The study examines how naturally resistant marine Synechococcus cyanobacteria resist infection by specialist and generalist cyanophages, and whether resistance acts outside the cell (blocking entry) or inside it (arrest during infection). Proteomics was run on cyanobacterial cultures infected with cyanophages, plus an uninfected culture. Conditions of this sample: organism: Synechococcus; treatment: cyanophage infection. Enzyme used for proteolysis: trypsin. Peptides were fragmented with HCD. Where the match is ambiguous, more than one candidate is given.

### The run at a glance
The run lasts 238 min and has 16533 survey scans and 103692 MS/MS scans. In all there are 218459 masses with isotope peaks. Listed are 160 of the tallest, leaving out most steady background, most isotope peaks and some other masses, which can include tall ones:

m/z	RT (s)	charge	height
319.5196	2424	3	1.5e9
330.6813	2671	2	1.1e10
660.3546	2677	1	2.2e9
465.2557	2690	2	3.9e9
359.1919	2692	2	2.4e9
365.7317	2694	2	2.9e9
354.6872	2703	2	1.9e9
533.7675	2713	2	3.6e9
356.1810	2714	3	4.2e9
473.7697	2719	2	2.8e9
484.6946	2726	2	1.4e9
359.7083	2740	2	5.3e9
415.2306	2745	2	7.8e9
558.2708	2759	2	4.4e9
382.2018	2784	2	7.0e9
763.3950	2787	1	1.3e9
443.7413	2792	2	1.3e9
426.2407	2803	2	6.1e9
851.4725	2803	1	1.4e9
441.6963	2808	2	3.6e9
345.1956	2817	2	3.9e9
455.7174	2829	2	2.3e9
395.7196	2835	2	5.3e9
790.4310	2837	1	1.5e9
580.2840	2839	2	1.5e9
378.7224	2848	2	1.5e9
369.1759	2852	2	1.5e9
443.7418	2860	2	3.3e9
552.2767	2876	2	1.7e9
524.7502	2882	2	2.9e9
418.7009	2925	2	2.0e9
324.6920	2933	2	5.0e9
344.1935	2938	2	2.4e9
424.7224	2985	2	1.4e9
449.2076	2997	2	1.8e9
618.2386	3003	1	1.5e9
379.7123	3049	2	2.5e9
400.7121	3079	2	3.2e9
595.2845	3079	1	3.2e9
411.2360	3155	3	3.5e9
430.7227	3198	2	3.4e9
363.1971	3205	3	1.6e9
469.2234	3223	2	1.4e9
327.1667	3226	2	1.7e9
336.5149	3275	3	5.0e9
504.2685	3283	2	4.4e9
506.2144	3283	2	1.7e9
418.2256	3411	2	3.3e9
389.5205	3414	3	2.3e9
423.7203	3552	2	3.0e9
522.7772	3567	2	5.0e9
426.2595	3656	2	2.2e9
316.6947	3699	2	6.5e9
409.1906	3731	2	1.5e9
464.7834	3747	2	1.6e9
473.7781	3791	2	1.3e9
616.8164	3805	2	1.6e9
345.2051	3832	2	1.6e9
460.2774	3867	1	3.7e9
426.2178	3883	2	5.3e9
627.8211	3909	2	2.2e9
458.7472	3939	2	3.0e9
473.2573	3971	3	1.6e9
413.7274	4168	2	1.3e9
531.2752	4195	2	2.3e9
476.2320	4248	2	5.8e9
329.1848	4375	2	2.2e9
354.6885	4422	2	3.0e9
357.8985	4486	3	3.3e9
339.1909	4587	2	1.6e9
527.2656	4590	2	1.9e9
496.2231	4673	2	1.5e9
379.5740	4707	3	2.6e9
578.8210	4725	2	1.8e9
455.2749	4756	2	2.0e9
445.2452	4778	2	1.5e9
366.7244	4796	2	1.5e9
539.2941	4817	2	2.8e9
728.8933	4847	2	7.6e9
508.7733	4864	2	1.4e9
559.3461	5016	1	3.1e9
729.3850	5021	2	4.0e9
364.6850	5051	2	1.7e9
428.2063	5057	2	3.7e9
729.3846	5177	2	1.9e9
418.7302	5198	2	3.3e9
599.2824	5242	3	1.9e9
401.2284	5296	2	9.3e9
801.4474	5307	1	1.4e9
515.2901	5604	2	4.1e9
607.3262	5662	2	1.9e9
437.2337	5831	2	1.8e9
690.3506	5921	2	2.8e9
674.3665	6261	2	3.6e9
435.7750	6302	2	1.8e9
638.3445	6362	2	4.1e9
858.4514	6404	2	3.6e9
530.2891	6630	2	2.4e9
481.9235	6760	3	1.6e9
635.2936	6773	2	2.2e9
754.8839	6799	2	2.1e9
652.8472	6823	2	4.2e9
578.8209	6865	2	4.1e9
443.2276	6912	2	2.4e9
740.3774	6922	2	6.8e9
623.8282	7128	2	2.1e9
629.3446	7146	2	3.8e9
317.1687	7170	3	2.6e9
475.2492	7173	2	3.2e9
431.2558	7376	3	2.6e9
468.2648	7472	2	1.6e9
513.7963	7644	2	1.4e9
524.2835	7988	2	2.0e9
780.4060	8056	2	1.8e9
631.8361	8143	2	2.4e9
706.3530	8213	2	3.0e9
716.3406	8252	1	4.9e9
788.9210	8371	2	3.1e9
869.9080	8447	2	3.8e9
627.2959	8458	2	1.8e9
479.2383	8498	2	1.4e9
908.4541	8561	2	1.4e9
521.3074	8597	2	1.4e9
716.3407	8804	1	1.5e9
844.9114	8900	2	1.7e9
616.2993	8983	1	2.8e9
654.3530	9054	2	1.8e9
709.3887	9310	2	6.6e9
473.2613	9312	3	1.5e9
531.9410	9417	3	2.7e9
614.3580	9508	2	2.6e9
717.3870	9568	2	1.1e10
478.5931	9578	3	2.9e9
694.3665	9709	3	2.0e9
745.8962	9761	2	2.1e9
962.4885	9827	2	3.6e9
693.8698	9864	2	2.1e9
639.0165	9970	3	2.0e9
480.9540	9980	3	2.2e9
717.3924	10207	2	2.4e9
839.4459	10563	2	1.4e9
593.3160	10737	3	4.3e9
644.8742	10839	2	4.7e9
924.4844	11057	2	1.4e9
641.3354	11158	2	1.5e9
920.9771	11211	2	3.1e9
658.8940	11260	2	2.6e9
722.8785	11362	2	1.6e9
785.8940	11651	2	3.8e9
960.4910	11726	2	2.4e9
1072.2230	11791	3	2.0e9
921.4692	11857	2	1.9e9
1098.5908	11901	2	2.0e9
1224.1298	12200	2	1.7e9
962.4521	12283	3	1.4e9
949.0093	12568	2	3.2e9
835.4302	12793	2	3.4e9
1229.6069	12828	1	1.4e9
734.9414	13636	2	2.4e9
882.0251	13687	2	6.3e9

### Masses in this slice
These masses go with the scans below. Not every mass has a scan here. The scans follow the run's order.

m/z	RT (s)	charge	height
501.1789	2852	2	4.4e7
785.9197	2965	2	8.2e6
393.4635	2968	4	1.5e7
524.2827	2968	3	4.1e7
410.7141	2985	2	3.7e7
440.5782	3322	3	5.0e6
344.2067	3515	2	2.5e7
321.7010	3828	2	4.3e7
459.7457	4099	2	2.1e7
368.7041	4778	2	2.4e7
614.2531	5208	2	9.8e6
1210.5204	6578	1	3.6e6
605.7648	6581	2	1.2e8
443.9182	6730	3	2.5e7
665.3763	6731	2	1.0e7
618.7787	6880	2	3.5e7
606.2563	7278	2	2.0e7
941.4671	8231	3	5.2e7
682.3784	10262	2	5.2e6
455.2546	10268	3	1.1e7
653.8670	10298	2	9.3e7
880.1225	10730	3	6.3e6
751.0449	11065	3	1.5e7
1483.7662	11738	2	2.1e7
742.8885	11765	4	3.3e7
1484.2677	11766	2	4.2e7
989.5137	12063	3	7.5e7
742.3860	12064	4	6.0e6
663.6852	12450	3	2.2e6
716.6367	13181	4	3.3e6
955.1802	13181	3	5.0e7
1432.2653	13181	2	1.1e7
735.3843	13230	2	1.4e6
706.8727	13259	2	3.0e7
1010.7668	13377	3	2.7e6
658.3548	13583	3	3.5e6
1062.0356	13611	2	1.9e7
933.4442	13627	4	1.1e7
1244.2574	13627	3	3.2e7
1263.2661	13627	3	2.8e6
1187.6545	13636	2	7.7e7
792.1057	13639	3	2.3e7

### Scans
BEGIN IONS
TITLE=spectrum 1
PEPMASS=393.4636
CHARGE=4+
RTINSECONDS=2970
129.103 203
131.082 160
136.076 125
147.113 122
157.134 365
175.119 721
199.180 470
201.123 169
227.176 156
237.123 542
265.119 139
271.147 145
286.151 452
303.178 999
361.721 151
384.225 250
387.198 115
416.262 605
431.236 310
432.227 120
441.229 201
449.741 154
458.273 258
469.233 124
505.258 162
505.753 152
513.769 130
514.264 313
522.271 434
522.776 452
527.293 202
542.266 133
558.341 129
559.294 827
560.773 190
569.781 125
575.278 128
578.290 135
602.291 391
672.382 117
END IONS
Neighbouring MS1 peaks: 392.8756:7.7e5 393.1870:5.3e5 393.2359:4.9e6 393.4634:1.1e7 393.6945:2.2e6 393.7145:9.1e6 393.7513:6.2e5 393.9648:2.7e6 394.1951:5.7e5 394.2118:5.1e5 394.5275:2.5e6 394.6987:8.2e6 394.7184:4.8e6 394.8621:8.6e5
Proposed peptide: INRKEEQEQLQR
Certainty: 0.90
Fragment annotation:
y(1) 175.12
y(2)-NH3 286.15
y(2) 303.18
y(3) 416.26
b(7)-NH3++ 441.23
b(7)++ 449.74
b(8)-H2O++ 505.26
b(8)-NH3++ 505.75
b(8)++ 514.26
y(4)-NH3 527.29
b(9)-NH3++ 569.78
b(9)++ 578.29

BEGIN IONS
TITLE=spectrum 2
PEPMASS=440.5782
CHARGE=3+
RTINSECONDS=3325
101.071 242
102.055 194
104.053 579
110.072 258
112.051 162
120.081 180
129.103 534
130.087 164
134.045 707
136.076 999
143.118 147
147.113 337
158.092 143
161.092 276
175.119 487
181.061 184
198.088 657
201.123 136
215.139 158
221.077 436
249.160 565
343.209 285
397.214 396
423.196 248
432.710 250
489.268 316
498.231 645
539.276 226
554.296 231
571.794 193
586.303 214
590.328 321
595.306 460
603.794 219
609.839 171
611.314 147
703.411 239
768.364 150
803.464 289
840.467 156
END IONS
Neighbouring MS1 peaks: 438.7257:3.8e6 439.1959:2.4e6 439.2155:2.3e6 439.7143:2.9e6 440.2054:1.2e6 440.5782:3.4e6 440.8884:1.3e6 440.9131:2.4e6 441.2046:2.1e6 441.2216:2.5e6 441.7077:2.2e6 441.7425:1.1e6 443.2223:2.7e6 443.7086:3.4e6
Proposed peptide: TSNTITK[+57.0215]EQLK
Certainty: 0.30
Lower-ranked matches: TSNTITKE[+57.0215]QLK (prob. 0.05); none of these (prob. 0.65)
The peaks do not settle the modification site.
Fragment annotation (first sequence):
immonium Q 101.07
immonium E 102.06
y(1)-H2O 129.10
y(1)-NH3 130.09
y(1) 147.11
a(2) 161.09
y(10)++ 609.84
y(6) 803.46

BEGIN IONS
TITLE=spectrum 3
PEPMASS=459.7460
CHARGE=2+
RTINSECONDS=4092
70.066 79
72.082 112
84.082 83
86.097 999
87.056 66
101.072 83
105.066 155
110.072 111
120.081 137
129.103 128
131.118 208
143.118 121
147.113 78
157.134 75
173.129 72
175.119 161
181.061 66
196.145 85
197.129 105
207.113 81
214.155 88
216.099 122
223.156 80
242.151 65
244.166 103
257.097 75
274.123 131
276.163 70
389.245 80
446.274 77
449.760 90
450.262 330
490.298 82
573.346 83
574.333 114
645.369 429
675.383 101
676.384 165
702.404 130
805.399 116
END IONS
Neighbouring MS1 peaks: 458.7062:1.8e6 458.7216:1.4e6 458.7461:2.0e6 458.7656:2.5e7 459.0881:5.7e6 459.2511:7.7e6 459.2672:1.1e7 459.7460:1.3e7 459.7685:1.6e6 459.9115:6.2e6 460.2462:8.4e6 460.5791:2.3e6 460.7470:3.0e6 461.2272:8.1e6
Proposed peptide: LC[+57.0215]AQLASR
Certainty: 0.99
Fragment annotation:
immonium L/I 86.10
immonium Q 101.07
y(1) 175.12
b(2) 274.12
y(4) 446.27
y(5) 574.33
y(6) 645.37
y(7) 805.40

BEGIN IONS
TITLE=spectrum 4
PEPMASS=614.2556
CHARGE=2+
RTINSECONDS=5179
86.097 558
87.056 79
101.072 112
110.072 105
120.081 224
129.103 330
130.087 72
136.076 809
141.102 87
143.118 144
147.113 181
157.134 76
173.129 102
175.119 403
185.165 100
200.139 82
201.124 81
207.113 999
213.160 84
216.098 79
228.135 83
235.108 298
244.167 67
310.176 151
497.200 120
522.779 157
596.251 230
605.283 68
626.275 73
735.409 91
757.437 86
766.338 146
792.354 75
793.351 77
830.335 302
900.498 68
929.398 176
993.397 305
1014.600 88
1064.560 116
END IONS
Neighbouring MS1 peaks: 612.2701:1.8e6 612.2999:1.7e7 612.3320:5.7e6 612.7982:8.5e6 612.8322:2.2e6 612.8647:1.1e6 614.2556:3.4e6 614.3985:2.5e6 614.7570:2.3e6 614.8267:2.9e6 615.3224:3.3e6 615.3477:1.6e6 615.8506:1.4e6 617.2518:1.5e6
Proposed peptide: SFYGM[+15.9949]NSN[+0.9840]YK
Certainty: 0.60
Lower-ranked matches: SFYGM[+15.9949]N[+0.9840]SNYK (prob. 0.40)
The peaks do not settle the modification site.
Fragment annotation (first sequence):
immonium N 87.06
immonium F 120.08
y(1)-H2O 129.10
y(1)-NH3 130.09
immonium Y 136.08
y(1) 147.11
a(2) 207.11
b(2) 235.11
y(2) 310.18
y(8)++ 497.20
y(5) 626.28
y(7)-CH4SO 766.34
y(7) 830.34
y(8)-CH4SO 929.40
y(8) 993.40

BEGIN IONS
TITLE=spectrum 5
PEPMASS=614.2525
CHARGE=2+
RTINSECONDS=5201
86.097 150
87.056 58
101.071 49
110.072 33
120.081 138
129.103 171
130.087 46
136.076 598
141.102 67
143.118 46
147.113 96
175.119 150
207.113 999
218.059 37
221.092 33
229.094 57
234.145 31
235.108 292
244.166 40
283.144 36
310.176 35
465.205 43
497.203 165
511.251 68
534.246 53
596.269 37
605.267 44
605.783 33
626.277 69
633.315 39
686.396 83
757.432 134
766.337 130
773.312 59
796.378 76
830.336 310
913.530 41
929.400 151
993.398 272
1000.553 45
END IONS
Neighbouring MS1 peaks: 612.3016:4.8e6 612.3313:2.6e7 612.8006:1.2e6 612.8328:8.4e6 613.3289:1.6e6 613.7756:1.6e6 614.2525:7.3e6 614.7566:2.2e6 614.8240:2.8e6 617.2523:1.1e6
Proposed peptide: SFYGM[+15.9949]N[+0.9840]SNYK
Certainty: 0.98
Fragment annotation:
immonium N 87.06
immonium F 120.08
y(1)-H2O 129.10
y(1)-NH3 130.09
immonium Y 136.08
y(1) 147.11
a(2) 207.11
int. YG 221.09
b(2) 235.11
y(2) 310.18
y(8)-CH4SO++ 465.21
y(8)++ 497.20
y(4) 511.25
y(5) 626.28
y(7)-CH4SO 766.34
y(6) 773.31
y(7) 830.34
y(8)-CH4SO 929.40
y(8) 993.40

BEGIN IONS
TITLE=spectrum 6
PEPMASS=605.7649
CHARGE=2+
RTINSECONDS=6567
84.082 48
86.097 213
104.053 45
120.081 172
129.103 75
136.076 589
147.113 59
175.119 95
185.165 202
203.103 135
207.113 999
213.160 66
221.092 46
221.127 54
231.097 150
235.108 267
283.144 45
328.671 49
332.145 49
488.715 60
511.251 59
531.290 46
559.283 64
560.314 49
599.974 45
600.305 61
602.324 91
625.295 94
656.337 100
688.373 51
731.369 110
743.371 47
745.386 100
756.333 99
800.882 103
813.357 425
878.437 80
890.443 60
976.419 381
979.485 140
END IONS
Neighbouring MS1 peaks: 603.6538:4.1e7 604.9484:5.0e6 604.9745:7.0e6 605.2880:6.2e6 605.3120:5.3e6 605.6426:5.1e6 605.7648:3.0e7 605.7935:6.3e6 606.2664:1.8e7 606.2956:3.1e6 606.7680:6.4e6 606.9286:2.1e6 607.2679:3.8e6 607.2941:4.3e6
Relative to scan 5, the neutral mass is about 16.98 Da lighter. Shared peaks include that scan's b(2), y(1) and y(4). Shifted by that mass, divided by the ion's charge: that scan's y(6) to 756.33, y(7) to 813.36, y(8) to 976.42, y(8)++ to 488.72.
Proposed peptide: SFYGMNSNYK
Certainty: 0.99
Fragment annotation:
immonium K-NH3 84.08
immonium M 104.05
immonium F 120.08
y(1)-H2O 129.10
immonium Y 136.08
y(1) 147.11
a(2) 207.11
int. YG 221.09
b(2) 235.11
y(8)++ 488.72
y(4) 511.25
y(5) 625.30
y(6) 756.33
y(7) 813.36
y(8) 976.42
Looks chimeric with: TETFEALQDR (2+), giving y(1) 175.12, b(2) 231.10, b(3) 332.15, y(4) 531.29, y(5) 602.32, y(6) 731.37, y(7) 878.44, y(8) 979.49

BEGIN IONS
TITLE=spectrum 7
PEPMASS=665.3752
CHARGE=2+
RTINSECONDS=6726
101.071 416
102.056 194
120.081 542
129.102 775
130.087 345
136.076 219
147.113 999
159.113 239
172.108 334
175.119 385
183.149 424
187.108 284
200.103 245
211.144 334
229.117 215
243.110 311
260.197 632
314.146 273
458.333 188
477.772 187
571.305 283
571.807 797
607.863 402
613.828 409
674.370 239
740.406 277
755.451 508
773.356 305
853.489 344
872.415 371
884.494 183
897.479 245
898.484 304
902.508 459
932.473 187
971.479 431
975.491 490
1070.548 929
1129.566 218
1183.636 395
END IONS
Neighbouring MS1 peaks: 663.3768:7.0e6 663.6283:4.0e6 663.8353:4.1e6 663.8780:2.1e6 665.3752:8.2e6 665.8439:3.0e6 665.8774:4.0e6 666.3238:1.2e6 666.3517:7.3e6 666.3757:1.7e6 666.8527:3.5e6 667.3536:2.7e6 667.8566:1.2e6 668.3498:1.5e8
Proposed peptide: DVGLSREDVVIK
Certainty: 0.90
Fragment annotation:
immonium E 102.06
y(1)-H2O 129.10
y(1)-NH3 130.09
y(1) 147.11
a(2) 187.11
y(2) 260.20
y(4) 458.33
y(11)++ 607.86
b(8) 872.42
b(9) 971.48
b(10) 1070.55
b(11) 1183.64

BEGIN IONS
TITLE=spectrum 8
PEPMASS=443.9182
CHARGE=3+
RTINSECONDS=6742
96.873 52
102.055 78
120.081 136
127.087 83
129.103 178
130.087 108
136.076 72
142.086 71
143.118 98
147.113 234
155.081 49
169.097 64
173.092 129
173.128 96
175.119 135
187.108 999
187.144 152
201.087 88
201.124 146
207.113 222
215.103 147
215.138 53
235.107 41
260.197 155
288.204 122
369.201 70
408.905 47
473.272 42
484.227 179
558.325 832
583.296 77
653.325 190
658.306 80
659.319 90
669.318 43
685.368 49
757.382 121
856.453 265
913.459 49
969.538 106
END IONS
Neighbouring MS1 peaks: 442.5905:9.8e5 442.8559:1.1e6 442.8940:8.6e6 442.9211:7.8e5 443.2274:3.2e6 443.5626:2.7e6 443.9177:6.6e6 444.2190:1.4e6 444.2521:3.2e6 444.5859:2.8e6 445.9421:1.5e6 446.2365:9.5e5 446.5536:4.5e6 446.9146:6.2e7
Proposed peptide: DVGLSREDVVIK
Certainty: 0.90
Fragment annotation:
immonium E 102.06
y(1)-H2O 129.10
y(1)-NH3 130.09
y(1) 147.11
int. LS-CO 173.13
a(2) 187.11
int. LS 201.12
b(2) 215.10
y(2) 260.20
y(8)++ 473.27
y(10)++ 558.33
b(7) 757.38

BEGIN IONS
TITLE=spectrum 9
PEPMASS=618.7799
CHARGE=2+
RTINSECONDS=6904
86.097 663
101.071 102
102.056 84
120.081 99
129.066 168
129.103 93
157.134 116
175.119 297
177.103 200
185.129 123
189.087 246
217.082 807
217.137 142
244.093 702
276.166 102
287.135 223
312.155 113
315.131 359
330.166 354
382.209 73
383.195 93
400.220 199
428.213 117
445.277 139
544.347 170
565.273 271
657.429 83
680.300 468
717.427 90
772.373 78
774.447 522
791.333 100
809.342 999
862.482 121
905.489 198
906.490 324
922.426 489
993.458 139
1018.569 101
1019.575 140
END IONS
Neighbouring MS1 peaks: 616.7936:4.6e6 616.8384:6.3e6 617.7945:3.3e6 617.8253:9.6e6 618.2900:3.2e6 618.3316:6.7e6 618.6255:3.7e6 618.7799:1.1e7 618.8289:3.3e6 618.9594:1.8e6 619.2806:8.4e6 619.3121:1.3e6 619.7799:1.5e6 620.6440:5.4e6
Proposed peptide: AGDALEDFQDR
Certainty: 0.99
Fragment annotation:
immonium L/I 86.10
a(2) 101.07
immonium E 102.06
immonium F 120.08
b(2) 129.07
int. AL-CO 157.13
y(1) 175.12
int. AL 185.13
b(3) 244.09
a(4) 287.14
b(4) 315.13
a(5) 400.22
b(5) 428.21
y(4) 565.27
y(5) 680.30
y(6)-H2O 791.33
y(6) 809.34
y(7) 922.43
y(8) 993.46
Looks chimeric with: SELMGTQVITR (2+), giving b(2) 217.08, y(2) 276.17, b(3) 330.17, y(6) 717.43, y(7) 774.45, y(8) 905.49, y(9) 1018.57

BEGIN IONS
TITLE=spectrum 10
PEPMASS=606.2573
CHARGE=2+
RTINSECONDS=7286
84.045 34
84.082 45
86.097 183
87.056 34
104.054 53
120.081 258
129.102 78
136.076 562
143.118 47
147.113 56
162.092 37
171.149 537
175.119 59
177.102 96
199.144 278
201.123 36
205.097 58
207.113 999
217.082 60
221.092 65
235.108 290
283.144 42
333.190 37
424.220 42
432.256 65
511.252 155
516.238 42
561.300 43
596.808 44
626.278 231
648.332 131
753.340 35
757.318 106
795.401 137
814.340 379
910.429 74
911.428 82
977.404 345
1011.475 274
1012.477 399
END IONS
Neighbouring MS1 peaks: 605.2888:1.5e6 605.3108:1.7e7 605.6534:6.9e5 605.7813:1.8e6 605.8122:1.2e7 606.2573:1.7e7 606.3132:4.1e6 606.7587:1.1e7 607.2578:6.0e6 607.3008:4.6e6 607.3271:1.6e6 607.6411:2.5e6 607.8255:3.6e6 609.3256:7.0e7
Against scan 6, this peptide measures about 0.98 Da heavier. Recurring here: that scan's b(2), y(1) and y(4). Shifted by that mass: scan 6's y(5) to 626.28, y(6) to 757.32, y(7) to 814.34, y(8) to 977.40.
Proposed peptide: SFYGMN[+0.9840]SNYK
Certainty: 0.99
Fragment annotation:
immonium K-NH3 84.08
immonium N 87.06
immonium M 104.05
immonium F 120.08
y(1)-H2O 129.10
immonium Y 136.08
y(1) 147.11
a(2) 207.11
int. YG 221.09
b(2) 235.11
y(3) 424.22
y(4) 511.25
y(5) 626.28
y(6) 757.32
y(7) 814.34
y(8) 977.40

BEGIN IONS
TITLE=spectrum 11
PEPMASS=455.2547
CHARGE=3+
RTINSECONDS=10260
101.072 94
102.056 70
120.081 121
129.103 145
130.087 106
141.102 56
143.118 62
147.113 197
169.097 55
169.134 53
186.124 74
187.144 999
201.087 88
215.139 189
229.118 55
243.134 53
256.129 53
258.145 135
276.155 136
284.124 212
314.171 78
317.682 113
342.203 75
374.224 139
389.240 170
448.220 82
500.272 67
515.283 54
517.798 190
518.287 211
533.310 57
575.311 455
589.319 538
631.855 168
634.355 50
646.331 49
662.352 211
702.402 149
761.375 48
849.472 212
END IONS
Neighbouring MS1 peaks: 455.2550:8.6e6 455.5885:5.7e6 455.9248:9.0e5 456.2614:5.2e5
Proposed peptide: TLDK[+57.0215]FIAELEK
Certainty: 0.85
Lower-ranked matches: none of these (prob. 0.15)
Fragment annotation:
immonium E 102.06
immonium F 120.08
y(1)-H2O 129.10
y(1)-NH3 130.09
y(1) 147.11
a(2) 187.14
int. AE 201.09
b(2) 215.14
int. LD 229.12
int. EL 243.13
b(4)++ 258.15
y(2) 276.16
int. IAE 314.17
y(3) 389.24
int. DK[+57.0215]F 448.22
y(4)-H2O 500.27
b(4) 515.28
y(8)++ 517.80
y(4) 518.29
y(9)++ 575.31
y(5) 589.32
y(10)++ 631.86
a(5) 634.36
b(5) 662.35
y(6) 702.40
y(7) 849.47

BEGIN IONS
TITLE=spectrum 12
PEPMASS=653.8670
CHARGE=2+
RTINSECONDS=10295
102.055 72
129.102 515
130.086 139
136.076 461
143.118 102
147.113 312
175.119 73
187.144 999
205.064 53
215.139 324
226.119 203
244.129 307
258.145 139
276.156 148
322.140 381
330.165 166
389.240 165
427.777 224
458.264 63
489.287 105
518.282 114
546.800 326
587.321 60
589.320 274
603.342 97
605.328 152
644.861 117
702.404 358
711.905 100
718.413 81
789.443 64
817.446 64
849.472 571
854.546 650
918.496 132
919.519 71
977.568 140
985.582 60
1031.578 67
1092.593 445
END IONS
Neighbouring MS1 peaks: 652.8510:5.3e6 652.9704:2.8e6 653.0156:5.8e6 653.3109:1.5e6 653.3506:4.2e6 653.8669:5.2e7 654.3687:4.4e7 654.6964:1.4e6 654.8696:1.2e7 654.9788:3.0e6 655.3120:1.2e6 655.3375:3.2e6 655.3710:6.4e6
Relative to scan 11, this peptide measures about 57.02 Da lighter. Shared peaks include scan 11's b(2), y(1), y(2), y(3), y(4), y(5), y(6) and y(7). Shifted by that mass, divided by the ion's charge: that scan's b(4) to 458.26, b(5) to 605.33, y(8)++ to 489.29, y(9)++ to 546.80, y(10)++ to 603.34.
Proposed peptide: TLDKFIAELEK
Certainty: 0.99
Fragment annotation:
immonium E 102.06
y(1)-H2O 129.10
y(1)-NH3 130.09
y(1) 147.11
a(2) 187.14
b(2) 215.14
int. DK 244.13
y(2)-H2O 258.15
y(2) 276.16
b(3) 330.17
y(3) 389.24
b(4) 458.26
y(8)++ 489.29
y(4) 518.28
y(9)++ 546.80
b(5)-H2O 587.32
y(5) 589.32
y(10)++ 603.34
b(5) 605.33
precursor-H2O++ 644.86
y(6) 702.40
b(6) 718.41
b(7) 789.44
y(7) 849.47
b(8) 918.50
y(8) 977.57
b(9) 1031.58
y(9) 1092.59

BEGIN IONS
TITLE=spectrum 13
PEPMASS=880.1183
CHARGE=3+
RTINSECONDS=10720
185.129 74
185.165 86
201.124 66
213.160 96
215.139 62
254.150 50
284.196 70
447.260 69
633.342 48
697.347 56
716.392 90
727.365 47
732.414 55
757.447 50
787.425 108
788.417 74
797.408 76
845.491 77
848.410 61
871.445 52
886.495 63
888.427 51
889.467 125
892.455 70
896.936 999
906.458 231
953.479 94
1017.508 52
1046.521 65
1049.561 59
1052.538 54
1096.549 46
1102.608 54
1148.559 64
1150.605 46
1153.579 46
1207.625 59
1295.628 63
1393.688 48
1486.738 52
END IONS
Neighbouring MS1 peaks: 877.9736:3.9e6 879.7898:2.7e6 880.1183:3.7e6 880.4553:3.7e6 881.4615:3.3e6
Proposed peptide: VLAYVWLPPEQSPQHPYLGEASR via the M+1 peak
Certainty: 0.90
Fragment annotation:
int. LA 185.13
a(2) 185.17
b(2) 213.16
b(3) 284.20
b(4) 447.26
b(6) 732.41
b(7) 845.49
y(15)++ 848.41
y(16)-NH3++ 888.43
y(8) 892.46
y(16)++ 896.94
y(17)++ 953.48
y(18)++ 1046.52

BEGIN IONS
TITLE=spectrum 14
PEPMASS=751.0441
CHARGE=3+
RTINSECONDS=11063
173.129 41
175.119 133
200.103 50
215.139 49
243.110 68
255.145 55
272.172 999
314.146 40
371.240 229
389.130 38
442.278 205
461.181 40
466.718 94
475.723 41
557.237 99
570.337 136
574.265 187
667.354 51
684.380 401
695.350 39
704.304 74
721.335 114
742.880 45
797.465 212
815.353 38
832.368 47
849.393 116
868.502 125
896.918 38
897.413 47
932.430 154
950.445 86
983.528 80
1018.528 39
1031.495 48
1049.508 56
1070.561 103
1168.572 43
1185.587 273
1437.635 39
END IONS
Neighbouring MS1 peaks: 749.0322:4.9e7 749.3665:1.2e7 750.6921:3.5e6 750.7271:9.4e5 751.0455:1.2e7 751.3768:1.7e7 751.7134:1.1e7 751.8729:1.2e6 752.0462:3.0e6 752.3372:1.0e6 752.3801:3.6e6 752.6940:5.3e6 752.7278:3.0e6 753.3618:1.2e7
Proposed peptide: no reliable match

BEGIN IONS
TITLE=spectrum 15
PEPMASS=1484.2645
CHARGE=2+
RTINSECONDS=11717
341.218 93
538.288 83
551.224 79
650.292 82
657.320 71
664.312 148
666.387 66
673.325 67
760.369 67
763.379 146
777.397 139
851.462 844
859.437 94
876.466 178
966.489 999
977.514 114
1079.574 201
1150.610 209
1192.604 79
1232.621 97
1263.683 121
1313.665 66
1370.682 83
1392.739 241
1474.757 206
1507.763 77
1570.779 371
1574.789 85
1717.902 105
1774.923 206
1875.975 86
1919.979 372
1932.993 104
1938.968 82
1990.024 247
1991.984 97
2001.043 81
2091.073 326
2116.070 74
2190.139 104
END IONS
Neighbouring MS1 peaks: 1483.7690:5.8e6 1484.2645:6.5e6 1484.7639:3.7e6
Proposed peptide: LINYC[+57.0215]LVTGGTGPLDELAIN[+0.9840]GQKEVYK via the M+1 peak
Certainty: 0.90
Fragment annotation:
b(3) 341.22
y(4) 538.29
b(5) 664.31
y(5) 666.39
b(6)-NH3 760.37
b(6) 777.40
y(7) 851.46
b(7)-NH3 859.44
b(7) 876.47
y(8) 966.49
b(8) 977.51
y(9) 1079.57
y(10) 1150.61
b(11) 1192.60
y(24)++ 1313.67
y(25)++ 1370.68
y(12) 1392.74
precursor-H2O++ 1474.76
y(13) 1507.76
b(15) 1574.79
y(15) 1717.90
y(16) 1774.92
y(17) 1875.98
y(18) 1932.99
y(19) 1990.02
b(19) 2001.04
y(20) 2091.07
b(20) 2116.07
y(21) 2190.14

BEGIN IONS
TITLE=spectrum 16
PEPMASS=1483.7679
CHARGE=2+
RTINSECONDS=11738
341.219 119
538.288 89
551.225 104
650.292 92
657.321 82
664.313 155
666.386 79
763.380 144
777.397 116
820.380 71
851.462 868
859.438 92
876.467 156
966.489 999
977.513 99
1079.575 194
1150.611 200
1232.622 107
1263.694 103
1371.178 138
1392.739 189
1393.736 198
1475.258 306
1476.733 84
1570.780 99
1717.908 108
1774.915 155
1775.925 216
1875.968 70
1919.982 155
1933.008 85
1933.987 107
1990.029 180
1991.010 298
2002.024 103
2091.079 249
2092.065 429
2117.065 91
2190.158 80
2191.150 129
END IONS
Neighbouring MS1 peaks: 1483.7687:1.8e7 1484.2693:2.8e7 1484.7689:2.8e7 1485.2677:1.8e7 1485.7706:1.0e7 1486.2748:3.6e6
Proposed peptide: LINYC[+57.0215]LVTGGTGPLDELAIN[+0.9840]GQKEVYK
Certainty: 0.99
Fragment annotation:
b(3) 341.22
y(4) 538.29
int. INYC[+57.0215] 551.23
b(5) 664.31
y(5) 666.39
b(6) 777.40
y(7) 851.46
b(7) 876.47
y(8) 966.49
b(8) 977.51
y(9) 1079.58
y(10) 1150.61
y(11) 1263.69
y(12) 1392.74
y(12) M+1 1393.74
precursor-NH3++ 1475.26
y(15) 1717.91
y(16) 1774.92
y(16) M+1 1775.93
y(17) 1875.97
y(18) 1933.01
y(19) 1990.03
y(20) 2091.08

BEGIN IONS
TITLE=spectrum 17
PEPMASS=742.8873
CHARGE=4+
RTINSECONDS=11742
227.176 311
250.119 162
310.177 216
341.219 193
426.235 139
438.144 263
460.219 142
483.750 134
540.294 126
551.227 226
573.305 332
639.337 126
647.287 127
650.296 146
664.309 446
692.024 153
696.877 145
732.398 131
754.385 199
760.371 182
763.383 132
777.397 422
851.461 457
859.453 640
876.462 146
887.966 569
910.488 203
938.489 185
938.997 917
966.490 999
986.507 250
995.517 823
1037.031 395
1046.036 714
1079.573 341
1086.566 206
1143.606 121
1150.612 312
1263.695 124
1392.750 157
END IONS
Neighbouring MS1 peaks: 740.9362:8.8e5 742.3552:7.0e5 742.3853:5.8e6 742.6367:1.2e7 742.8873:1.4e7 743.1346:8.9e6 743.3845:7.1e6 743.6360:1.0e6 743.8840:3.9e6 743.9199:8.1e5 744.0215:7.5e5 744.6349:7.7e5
Proposed peptide: LINYC[+57.0215]LVTGGTGPLDELAIN[+0.9840]GQKEVYK via the M+2 peak
Certainty: 0.90
Fragment annotation:
b(2) 227.18
y(2) 310.18
b(3) 341.22
y(7)++ 426.24
int. NYC[+57.0215] 438.14
y(8)++ 483.75
y(9)++ 540.29
int. INYC[+57.0215] 551.23
y(15)+++ 573.31
int. PLDELA 639.34
b(5)-NH3 647.29
b(5) 664.31
y(12)++ 696.88
y(13)++ 754.39
b(6)-NH3 760.37
b(6) 777.40
y(7) 851.46
y(15)++ 859.45
b(7) 876.46
y(16)++ 887.97
y(17)++ 938.49
y(17)++ M+1 939.00
y(8) 966.49
y(19)-H2O++ 986.51
y(19)++ 995.52
y(20)-H2O++ 1037.03
y(20)++ 1046.04
y(9) 1079.57
y(21)-H2O++ 1086.57
y(22)-NH3++ 1143.61
y(10) 1150.61
y(11) 1263.70
y(12) 1392.75

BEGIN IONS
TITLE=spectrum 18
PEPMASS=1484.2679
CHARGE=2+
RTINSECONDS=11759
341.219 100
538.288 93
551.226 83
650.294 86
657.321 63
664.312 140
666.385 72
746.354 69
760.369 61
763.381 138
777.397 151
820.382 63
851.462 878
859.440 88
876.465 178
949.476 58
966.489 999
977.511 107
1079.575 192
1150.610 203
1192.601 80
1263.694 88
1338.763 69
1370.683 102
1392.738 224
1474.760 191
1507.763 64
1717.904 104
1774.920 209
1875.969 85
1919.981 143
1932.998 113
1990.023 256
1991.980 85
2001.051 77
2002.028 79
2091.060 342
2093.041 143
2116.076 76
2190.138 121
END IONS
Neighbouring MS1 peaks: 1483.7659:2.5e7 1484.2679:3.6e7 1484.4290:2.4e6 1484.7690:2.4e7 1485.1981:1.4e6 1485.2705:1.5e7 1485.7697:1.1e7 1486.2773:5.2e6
Proposed peptide: LINYC[+57.0215]LVTGGTGPLDELAIN[+0.9840]GQKEVYK via the M+1 peak
Certainty: 0.90
Fragment annotation:
b(3) 341.22
y(4) 538.29
int. INYC[+57.0215] 551.23
b(5) 664.31
y(5) 666.39
b(6)-NH3 760.37
b(6) 777.40
y(7) 851.46
b(7) 876.47
y(8) 966.49
b(8) 977.51
y(9) 1079.58
y(10) 1150.61
b(11) 1192.60
y(11) 1263.69
y(25)++ 1370.68
y(12) 1392.74
precursor-H2O++ 1474.76
y(13) 1507.76
y(15) 1717.90
y(16) 1774.92
y(17) 1875.97
y(18) 1933.00
y(19) 1990.02
b(19) 2001.05
y(20) 2091.06
b(20) 2116.08
y(21) 2190.14

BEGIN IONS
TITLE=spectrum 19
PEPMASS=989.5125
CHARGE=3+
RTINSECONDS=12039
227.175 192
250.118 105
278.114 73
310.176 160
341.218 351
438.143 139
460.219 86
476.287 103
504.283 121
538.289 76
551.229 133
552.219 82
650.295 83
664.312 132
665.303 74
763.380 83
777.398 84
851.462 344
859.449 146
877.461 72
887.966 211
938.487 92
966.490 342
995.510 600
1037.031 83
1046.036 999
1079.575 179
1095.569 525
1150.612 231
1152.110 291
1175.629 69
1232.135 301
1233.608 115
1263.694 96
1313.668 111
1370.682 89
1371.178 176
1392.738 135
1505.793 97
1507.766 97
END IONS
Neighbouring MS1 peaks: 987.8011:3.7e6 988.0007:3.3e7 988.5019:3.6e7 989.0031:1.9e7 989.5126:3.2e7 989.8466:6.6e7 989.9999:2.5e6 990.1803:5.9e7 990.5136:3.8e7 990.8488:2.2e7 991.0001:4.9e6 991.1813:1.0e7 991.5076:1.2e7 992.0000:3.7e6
The same neutral mass as scan 16, in a different charge state, but 5 min later. The peaks in common include scan 16's b(6), y(4), y(7), y(8), y(9), y(10), y(11) and y(12).
Proposed peptide: LINYC[+57.0215]LVTGGTGPLDELAIN[+0.9840]GQKEVYK
Certainty: 0.99
Fragment annotation:
b(2) 227.18
int. NY-CO 250.12
int. NY 278.11
y(2) 310.18
b(3) 341.22
int. NYC[+57.0215] 438.14
a(4) 476.29
b(4) 504.28
y(4) 538.29
int. INYC[+57.0215] 551.23
b(5) 664.31
b(6) 777.40
y(7) 851.46
y(15)++ 859.45
y(16)++ 887.97
y(17)++ 938.49
y(8) 966.49
y(19)++ 995.51
y(20)-H2O++ 1037.03
y(20)++ 1046.04
y(9) 1079.58
y(21)++ 1095.57
y(10) 1150.61
y(22)++ 1152.11
y(23)++ 1232.14
y(11) 1263.69
y(24)++ 1313.67
y(25)++ 1370.68
y(25)++ M+1 1371.18
y(12) 1392.74
y(13) 1507.77

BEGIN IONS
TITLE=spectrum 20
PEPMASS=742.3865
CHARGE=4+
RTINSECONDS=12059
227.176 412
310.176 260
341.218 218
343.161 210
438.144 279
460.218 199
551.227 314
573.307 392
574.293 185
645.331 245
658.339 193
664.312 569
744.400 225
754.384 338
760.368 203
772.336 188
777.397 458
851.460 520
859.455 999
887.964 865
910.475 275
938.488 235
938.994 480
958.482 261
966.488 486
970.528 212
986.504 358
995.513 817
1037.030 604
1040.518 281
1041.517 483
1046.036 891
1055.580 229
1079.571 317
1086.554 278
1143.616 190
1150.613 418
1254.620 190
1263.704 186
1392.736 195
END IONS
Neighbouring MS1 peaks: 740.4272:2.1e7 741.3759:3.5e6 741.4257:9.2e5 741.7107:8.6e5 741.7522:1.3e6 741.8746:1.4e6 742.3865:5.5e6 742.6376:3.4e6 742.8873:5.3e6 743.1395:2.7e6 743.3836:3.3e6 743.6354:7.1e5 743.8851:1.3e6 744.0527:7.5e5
Same neutral mass as scan 19, in a different charge state and at about the same time. Shared peaks include scan 19's y(10), y(11), y(12), y(15)++, y(16)++, y(17)++, y(19)++ and y(20)++.
Proposed peptide: LINYC[+57.0215]LVTGGTGPLDELAIN[+0.9840]GQKEVYK
Certainty: 0.99
Fragment annotation:
b(2) 227.18
y(2) 310.18
b(3) 341.22
int. NYC[+57.0215] 438.14
int. INYC[+57.0215] 551.23
y(15)+++ 573.31
b(5) 664.31
y(13)++ 754.38
b(6)-NH3 760.37
b(6) 777.40
y(7) 851.46
y(15)++ 859.46
y(16)++ 887.96
y(17)++ 938.49
y(17)++ M+1 938.99
y(18)-NH3++ 958.48
y(8) 966.49
y(19)-H2O++ 986.50
y(19)++ 995.51
y(20)-H2O++ 1037.03
y(20)++ 1046.04
y(9) 1079.57
y(21)-H2O++ 1086.55
y(10) 1150.61
y(11) 1263.70
y(12) 1392.74

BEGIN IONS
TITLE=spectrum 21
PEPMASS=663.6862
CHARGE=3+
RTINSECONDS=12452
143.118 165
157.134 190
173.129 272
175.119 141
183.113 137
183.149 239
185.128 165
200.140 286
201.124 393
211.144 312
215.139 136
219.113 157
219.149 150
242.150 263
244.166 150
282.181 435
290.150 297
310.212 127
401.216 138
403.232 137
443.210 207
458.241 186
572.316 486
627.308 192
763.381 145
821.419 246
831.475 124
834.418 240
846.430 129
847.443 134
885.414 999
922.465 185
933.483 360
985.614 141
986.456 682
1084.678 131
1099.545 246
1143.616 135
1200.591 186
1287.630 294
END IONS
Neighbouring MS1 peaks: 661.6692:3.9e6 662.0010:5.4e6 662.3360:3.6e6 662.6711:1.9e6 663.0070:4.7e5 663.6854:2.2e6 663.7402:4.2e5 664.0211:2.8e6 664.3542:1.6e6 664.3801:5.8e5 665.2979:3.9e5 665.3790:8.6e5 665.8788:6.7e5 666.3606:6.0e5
Proposed peptide: LSVFAALSTITPLM[+15.9949]DHEK
Certainty: 0.90
Fragment annotation:
int. AL-CO 157.13
a(2) 173.13
b(2)-H2O 183.11
int. PL-CO 183.15
int. AL 185.13
b(2) 201.12
int. PL 211.14
int. TI 215.14
int. FA 219.11
b(3)-H2O 282.18
int. FAA 290.15
int. FAAL 403.23
y(7)++ 443.21
y(14)-NH3++ 763.38
y(7)-CH4SO 821.42
y(7) 885.41
y(8)-CH4SO 922.47
y(8) 986.46
y(9) 1099.55
y(10) 1200.59
y(11) 1287.63

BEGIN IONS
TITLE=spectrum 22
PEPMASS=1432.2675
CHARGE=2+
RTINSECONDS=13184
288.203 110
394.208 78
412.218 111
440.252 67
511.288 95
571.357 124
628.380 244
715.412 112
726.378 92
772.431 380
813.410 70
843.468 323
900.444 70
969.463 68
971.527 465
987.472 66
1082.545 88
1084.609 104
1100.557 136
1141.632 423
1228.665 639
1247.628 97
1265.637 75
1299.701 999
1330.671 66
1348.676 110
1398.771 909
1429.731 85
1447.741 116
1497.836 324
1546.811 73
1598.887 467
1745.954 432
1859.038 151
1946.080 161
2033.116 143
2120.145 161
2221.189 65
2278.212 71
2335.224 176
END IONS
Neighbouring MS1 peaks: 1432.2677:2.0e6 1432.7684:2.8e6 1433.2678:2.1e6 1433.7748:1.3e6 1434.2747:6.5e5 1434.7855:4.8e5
Proposed peptide: VSVATAGGTSSSLFTVVASGIQAGSGPSVIR
Certainty: 0.99
Fragment annotation:
y(2) 288.20
b(5)-H2O 440.25
b(6)-H2O 511.29
y(5) 571.36
y(6) 628.38
y(7) 715.41
b(9)-H2O 726.38
y(8) 772.43
b(10)-H2O 813.41
y(9) 843.47
b(11)-H2O 900.44
y(10) 971.53
b(12)-H2O 987.47
y(11) 1084.61
b(13)-H2O 1100.56
y(12) 1141.63
y(13) 1228.67
b(14)-H2O 1247.63
b(14) 1265.64
y(14) 1299.70
b(15)-H2O 1348.68
y(15) 1398.77
b(16)-H2O 1447.74
y(16) 1497.84
b(17)-H2O 1546.81
y(17) 1598.89
y(18) 1745.95
y(19) 1859.04
y(20) 1946.08
y(21) 2033.12
y(22) 2120.15
y(23) 2221.19
y(24) 2278.21
y(25) 2335.22

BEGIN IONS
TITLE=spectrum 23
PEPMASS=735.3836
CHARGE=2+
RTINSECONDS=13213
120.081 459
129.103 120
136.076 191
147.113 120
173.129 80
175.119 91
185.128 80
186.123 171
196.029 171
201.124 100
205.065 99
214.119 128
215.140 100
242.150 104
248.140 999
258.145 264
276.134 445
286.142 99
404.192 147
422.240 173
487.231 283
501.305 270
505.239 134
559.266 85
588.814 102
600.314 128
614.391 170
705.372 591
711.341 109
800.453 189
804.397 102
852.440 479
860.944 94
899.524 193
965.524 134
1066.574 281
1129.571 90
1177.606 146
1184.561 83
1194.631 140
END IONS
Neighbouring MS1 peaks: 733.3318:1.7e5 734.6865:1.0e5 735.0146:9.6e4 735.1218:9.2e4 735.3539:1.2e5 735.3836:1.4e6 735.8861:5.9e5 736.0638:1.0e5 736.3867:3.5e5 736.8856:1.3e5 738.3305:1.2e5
Proposed peptide: [+57.0215]-AFQTIFPWFQK
Certainty: 0.70
Lower-ranked matches: none of these (prob. 0.30)
Fragment annotation:
immonium F 120.08
y(1)-H2O 129.10
y(1) 147.11
int. TI 215.14
a(2) 248.14
y(2)-NH3 258.15
b(2) 276.13
b(3) 404.19
y(3) 422.24
b(4)-H2O 487.23
b(4) 505.24
int. PWFQ 559.27
y(9)-H2O++ 588.81
b(5)-H2O 600.31
y(5) 705.37
y(6) 852.44
y(7) 965.52
y(8) 1066.57
y(9) 1194.63

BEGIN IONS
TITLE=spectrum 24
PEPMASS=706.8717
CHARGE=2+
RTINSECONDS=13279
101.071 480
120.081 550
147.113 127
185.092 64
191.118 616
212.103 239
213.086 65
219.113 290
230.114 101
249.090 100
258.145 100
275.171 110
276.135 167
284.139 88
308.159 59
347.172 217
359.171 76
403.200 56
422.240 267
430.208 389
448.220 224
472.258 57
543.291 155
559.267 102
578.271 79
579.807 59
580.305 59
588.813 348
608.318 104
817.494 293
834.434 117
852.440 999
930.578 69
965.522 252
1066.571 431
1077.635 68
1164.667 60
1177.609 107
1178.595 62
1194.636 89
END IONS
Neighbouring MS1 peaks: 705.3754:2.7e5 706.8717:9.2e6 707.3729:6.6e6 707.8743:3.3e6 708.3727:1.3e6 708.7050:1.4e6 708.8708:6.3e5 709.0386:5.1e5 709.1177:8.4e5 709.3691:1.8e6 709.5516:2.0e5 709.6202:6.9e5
Proposed peptide: AFQTIFPWFQK
Certainty: 0.99
Fragment annotation:
immonium Q 101.07
immonium F 120.08
y(1) 147.11
a(2) 191.12
int. QT-H2O 212.10
b(2) 219.11
int. QT 230.11
y(2)-NH3 258.15
y(2) 275.17
int. FQ 276.14
int. PW 284.14
b(3) 347.17
y(3) 422.24
b(4)-H2O 430.21
b(4) 448.22
b(5)-H2O 543.29
int. PWFQ 559.27
y(9)-H2O++ 588.81
y(4) 608.32
y(6) 852.44
y(7) 965.52
y(8) 1066.57
y(9)-NH3 1177.61
y(9) 1194.64

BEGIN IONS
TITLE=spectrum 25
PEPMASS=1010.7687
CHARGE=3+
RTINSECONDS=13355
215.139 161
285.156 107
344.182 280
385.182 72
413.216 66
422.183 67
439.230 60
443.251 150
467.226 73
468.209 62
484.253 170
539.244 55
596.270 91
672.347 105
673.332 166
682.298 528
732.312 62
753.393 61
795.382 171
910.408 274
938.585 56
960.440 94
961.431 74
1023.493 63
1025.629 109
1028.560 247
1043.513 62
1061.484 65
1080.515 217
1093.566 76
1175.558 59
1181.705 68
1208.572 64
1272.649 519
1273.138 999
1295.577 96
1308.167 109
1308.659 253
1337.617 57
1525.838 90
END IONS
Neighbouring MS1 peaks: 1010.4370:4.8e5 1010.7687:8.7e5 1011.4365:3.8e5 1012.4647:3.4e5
Proposed peptide: no reliable match

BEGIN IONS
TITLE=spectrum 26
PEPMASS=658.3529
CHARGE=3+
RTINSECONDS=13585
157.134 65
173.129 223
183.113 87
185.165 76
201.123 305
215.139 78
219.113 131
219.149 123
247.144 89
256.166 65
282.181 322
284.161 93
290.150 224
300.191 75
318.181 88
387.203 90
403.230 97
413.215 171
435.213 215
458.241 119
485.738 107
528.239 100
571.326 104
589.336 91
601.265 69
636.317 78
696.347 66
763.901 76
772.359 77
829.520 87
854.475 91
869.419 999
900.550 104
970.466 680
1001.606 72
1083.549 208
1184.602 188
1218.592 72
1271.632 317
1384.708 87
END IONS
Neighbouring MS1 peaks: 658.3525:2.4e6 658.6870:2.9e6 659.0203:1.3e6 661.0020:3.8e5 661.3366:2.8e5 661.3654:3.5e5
Compared with scan 21, this peptide measures about 16.00 Da lighter. Shared peaks include that scan's b(2). Shifted by that mass, divided by the ion's charge: that scan's y(7) to 869.42, y(7)++ to 435.21, y(8) to 970.47, y(9) to 1083.55, y(10) to 1184.60.
Proposed peptide: LSVFAALSTITPLMDHEK
Certainty: 0.99
Fragment annotation:
a(2) 173.13
b(2)-H2O 183.11
b(2) 201.12
int. TI 215.14
int. FA 219.11
int. VF-CO 219.15
int. VF 247.14
int. AAL 256.17
b(3)-H2O 282.18
int. FAA 290.15
b(3) 300.19
int. VFA 318.18
y(3) 413.22
y(7)++ 435.21
y(8)++ 485.74
y(4) 528.24
b(6)-H2O 571.33
b(6) 589.34
y(11)++ 636.32
y(14)++ 763.90
y(6) 772.36
y(7) 869.42
y(8) 970.47
y(9) 1083.55
y(10) 1184.60
y(11) 1271.63
y(12) 1384.71

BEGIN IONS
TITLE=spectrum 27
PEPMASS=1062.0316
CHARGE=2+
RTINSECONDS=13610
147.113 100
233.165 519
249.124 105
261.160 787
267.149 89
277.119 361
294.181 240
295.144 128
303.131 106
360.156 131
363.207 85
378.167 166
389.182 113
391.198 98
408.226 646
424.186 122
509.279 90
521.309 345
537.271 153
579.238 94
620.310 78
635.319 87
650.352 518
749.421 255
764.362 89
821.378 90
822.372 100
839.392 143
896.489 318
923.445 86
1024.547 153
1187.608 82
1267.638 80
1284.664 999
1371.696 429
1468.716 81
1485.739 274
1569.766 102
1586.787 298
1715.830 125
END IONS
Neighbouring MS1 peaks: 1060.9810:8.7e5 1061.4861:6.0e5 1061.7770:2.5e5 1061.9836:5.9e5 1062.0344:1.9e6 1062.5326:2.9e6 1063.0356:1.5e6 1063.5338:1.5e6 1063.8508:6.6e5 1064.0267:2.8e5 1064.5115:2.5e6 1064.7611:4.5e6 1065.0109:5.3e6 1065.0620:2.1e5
Proposed peptide: LFFETNSPYQFVELNFK
Certainty: 0.99
Fragment annotation:
y(1) 147.11
a(2) 233.17
int. FE-CO 249.12
b(2) 261.16
int. FF-CO 267.15
int. FE 277.12
y(2) 294.18
int. FF 295.14
int. TNS 303.13
int. FET-H2O 360.16
int. FET 378.17
int. PYQ 389.18
y(3)-NH3 391.20
b(3) 408.23
int. FFE 424.19
a(4) 509.28
y(4) 521.31
b(4) 537.27
b(5)-H2O 620.31
int. PYQFV 635.32
y(5) 650.35
y(6) 749.42
int. PYQFVE 764.36
b(7)-H2O 821.38
b(7)-NH3 822.37
b(7) 839.39
y(7) 896.49
y(15)-NH3++ 923.45
y(8) 1024.55
y(9) 1187.61
y(10)-NH3 1267.64
y(10) 1284.66
y(11) 1371.70
y(12)-NH3 1468.72
y(12) 1485.74
y(13)-NH3 1569.77
y(13) 1586.79
b(14) 1715.83

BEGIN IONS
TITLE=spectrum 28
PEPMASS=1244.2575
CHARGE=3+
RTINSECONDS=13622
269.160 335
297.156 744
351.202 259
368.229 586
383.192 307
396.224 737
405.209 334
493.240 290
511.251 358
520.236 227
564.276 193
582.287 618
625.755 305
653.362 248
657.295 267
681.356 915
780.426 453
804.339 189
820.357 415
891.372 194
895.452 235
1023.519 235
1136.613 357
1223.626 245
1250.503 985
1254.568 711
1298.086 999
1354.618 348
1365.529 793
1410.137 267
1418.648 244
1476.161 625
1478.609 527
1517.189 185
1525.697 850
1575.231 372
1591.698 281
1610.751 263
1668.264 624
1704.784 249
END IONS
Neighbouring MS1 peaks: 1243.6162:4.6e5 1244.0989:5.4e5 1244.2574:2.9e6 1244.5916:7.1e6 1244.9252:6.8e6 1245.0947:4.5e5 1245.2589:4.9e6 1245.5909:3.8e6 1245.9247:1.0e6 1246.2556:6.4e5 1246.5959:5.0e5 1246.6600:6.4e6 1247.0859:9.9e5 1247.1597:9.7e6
Proposed peptide: AGPAVDAVVDQISPYLEEGDLLIDGGNSDYHDTER
Certainty: 0.99
Fragment annotation:
a(4) 269.16
b(4) 297.16
a(5) 368.23
int. PAVD 383.19
b(5) 396.22
y(3) 405.21
b(6)-H2O 493.24
b(6) 511.25
y(4) 520.24
b(7)-H2O 564.28
b(7) 582.29
y(11)++ 625.76
a(8) 653.36
y(5) 657.30
b(8) 681.36
b(9) 780.43
y(6) 820.36
b(10) 895.45
b(11) 1023.52
b(13) 1223.63
y(11) 1250.50
y(22)++ 1254.57
y(23)++ 1298.09
y(24)++ 1354.62
y(12) 1365.53
y(25)-NH3++ 1410.14
y(25)++ 1418.65
y(26)++ 1476.16
y(13) 1478.61
y(27)-NH3++ 1517.19
y(27)++ 1525.70
y(28)++ 1575.23
y(14) 1591.70
y(29)++ 1610.75
y(30)++ 1668.26
y(15) 1704.78

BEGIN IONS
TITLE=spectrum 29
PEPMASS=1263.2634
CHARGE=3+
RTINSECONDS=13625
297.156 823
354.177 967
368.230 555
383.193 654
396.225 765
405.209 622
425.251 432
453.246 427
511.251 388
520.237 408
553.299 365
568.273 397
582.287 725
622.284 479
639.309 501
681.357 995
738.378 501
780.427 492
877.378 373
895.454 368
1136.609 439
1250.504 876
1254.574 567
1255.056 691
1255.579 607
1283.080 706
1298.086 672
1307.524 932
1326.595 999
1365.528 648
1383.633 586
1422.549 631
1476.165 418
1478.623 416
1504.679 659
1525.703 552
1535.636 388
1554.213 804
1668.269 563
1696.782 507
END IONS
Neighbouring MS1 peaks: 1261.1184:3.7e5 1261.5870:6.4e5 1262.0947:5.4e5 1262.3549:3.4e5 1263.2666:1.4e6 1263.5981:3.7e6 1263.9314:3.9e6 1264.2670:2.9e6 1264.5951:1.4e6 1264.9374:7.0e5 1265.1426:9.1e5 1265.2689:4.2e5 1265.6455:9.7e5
Proposed peptide: AGPAVDAVVDQISPYLEEGDLLIDGGNSDYH[+57.0215]DTER
Certainty: 0.35
Lower-ranked matches: none of these (prob. 0.65)
Fragment annotation:
b(4) 297.16
a(5) 368.23
int. PAVD 383.19
b(5) 396.23
y(3) 405.21
b(6) 511.25
y(4) 520.24
int. PAVDAV 553.30
b(7) 582.29
b(8) 681.36
b(9) 780.43
y(6) 877.38
b(10) 895.45
b(12) 1136.61
y(10) 1250.50
y(22)++ 1283.08
y(11) 1307.52
y(23)++ 1326.60
y(12) 1422.55
y(26)++ 1504.68
y(13) 1535.64
y(27)++ 1554.21
y(30)++ 1696.78

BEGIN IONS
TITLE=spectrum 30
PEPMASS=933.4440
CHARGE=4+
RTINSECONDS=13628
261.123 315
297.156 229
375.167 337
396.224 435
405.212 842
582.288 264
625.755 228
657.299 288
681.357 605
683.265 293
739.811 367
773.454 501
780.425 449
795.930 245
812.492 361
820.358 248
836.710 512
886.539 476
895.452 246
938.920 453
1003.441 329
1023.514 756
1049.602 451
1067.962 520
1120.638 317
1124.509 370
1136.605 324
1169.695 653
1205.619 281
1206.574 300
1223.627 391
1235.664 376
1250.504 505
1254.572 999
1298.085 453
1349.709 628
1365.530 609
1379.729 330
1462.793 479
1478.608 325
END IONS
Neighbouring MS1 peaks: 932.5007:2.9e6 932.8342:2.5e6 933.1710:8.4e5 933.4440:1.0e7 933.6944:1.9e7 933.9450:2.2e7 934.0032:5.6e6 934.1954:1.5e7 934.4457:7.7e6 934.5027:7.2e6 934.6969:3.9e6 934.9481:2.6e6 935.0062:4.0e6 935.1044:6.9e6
Same neutral mass as scan 28, at another charge and at about the same time. Shared peaks include scan 28's y(5), y(6), y(11), y(11)++, y(12), y(13), y(22)++ and y(23)++.
Proposed peptide: AGPAVDAVVDQISPYLEEGDLLIDGGNSDYHDTER
Certainty: 0.99
Fragment annotation:
int. PY 261.12
b(4) 297.16
b(5) 396.22
y(3) 405.21
b(7) 582.29
y(11)++ 625.76
y(5) 657.30
b(8) 681.36
y(12)++ 683.27
y(13)++ 739.81
b(9) 780.43
y(6) 820.36
y(22)+++ 836.71
b(10) 895.45
y(17)++ 938.92
y(18)++ 1003.44
b(11) 1023.51
y(19)++ 1067.96
y(20)++ 1124.51
b(12) 1136.61
b(13)-H2O 1205.62
b(13) 1223.63
y(11) 1250.50
y(22)++ 1254.57
y(23)++ 1298.09
y(12) 1365.53
y(13) 1478.61

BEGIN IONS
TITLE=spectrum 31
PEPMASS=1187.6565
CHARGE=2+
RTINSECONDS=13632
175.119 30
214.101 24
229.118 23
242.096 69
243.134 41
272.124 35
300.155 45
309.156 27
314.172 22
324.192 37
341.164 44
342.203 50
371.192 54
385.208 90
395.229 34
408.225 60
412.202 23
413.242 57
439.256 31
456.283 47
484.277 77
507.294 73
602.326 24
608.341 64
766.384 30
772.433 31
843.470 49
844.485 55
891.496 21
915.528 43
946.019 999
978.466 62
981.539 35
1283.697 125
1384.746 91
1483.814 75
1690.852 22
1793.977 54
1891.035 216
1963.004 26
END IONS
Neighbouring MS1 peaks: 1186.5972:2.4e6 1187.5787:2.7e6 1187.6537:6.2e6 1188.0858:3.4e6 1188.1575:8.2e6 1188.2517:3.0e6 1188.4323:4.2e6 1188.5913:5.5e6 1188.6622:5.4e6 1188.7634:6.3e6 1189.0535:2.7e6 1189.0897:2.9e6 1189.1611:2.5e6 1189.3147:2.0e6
Proposed peptide: ELVAAPPNVVTPAALAETAAELAR
Certainty: 0.90
Fragment annotation:
y(1) 175.12
b(2) 243.13
int. AAE 272.12
int. PPN 309.16
int. LAE 314.17
b(3)-H2O 324.19
b(3) 342.20
int. ALAE 385.21
b(4)-H2O 395.23
int. PPNV 408.23
b(4) 413.24
a(5) 456.28
b(5) 484.28
int. PPNVV 507.29
int. PPNVVT 608.34
b(9) 891.50
y(19)++ 946.02
y(20)++ 981.54
y(13) 1283.70
y(14) 1384.75
y(15) 1483.81
y(18) 1793.98
y(19) 1891.04

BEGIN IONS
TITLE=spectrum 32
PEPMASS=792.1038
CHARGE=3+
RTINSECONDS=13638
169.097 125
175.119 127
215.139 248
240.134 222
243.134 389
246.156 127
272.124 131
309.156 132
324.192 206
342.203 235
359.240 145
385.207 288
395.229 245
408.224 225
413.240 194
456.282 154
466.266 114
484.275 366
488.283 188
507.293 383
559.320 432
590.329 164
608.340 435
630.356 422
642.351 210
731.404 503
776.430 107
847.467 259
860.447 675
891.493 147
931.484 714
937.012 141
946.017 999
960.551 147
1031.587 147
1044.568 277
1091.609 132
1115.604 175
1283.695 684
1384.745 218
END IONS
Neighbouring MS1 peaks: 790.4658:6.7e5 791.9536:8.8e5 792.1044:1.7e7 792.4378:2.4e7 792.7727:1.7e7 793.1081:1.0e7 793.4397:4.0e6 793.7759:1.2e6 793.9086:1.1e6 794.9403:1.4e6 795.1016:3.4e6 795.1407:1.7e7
Same neutral mass as scan 31, in a different charge state and at about the same time. Recurring here: scan 31's b(3), b(4), b(5), b(9), y(1), y(13), y(14) and y(19)++.
Proposed peptide: ELVAAPPNVVTPAALAETAAELAR
Certainty: 0.99
Fragment annotation:
int. AP 169.10
y(1) 175.12
a(2) 215.14
int. AAP 240.13
b(2) 243.13
y(2) 246.16
int. AAE 272.12
int. PPN 309.16
b(3)-H2O 324.19
b(3) 342.20
y(3) 359.24
int. ALAE 385.21
b(4)-H2O 395.23
int. PPNV 408.22
b(4) 413.24
a(5) 456.28
b(5)-H2O 466.27
b(5) 484.28
y(4) 488.28
int. PPNVV 507.29
y(5) 559.32
int. PPNVVT 608.34
y(6) 630.36
y(13)++ 642.35
y(7) 731.40
y(8) 860.45
b(9) 891.49
y(9) 931.48
y(19)-H2O++ 937.01
y(19)++ 946.02
y(10) 1044.57
b(11) 1091.61
y(11) 1115.60
y(13) 1283.70
y(14) 1384.75

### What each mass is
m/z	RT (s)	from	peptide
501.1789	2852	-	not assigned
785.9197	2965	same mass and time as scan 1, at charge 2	INRKEEQEQLQR
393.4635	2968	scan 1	INRKEEQEQLQR
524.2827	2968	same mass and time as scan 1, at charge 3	INRKEEQEQLQR
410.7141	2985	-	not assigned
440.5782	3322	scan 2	TSNTITK[+57.0215]EQLK (only a guess)
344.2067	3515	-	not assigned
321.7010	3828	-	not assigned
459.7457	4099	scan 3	LC[+57.0215]AQLASR
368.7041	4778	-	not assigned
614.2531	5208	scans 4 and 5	SFYGM[+15.9949]N[+0.9840]SNYK
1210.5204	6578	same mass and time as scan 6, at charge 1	SFYGMNSNYK
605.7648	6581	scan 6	SFYGMNSNYK
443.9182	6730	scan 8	DVGLSREDVVIK
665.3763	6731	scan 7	DVGLSREDVVIK
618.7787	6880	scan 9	AGDALEDFQDR
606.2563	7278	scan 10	SFYGMN[+0.9840]SNYK
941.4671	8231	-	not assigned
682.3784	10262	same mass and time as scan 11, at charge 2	TLDK[+57.0215]FIAELEK
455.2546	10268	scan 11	TLDK[+57.0215]FIAELEK
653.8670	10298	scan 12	TLDKFIAELEK
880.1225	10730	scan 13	VLAYVWLPPEQSPQHPYLGEASR via the M+1 peak
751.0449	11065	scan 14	not assigned
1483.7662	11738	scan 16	LINYC[+57.0215]LVTGGTGPLDELAIN[+0.9840]GQKEVYK
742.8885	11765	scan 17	LINYC[+57.0215]LVTGGTGPLDELAIN[+0.9840]GQKEVYK via the M+2 peak
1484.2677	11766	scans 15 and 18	LINYC[+57.0215]LVTGGTGPLDELAIN[+0.9840]GQKEVYK via the M+1 peak
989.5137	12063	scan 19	LINYC[+57.0215]LVTGGTGPLDELAIN[+0.9840]GQKEVYK
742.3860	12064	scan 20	LINYC[+57.0215]LVTGGTGPLDELAIN[+0.9840]GQKEVYK
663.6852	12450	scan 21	LSVFAALSTITPLM[+15.9949]DHEK
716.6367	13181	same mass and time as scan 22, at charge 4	VSVATAGGTSSSLFTVVASGIQAGSGPSVIR
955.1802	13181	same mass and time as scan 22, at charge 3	VSVATAGGTSSSLFTVVASGIQAGSGPSVIR
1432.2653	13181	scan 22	VSVATAGGTSSSLFTVVASGIQAGSGPSVIR
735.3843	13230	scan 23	[+57.0215]-AFQTIFPWFQK (uncertain)
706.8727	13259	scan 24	AFQTIFPWFQK
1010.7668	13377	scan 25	not assigned
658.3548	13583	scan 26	LSVFAALSTITPLMDHEK
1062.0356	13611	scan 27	LFFETNSPYQFVELNFK
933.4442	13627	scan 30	AGPAVDAVVDQISPYLEEGDLLIDGGNSDYHDTER
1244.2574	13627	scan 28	AGPAVDAVVDQISPYLEEGDLLIDGGNSDYHDTER
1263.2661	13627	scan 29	AGPAVDAVVDQISPYLEEGDLLIDGGNSDYH[+57.0215]DTER (only a guess)
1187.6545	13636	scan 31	ELVAAPPNVVTPAALAETAAELAR
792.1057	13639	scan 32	ELVAAPPNVVTPAALAETAAELAR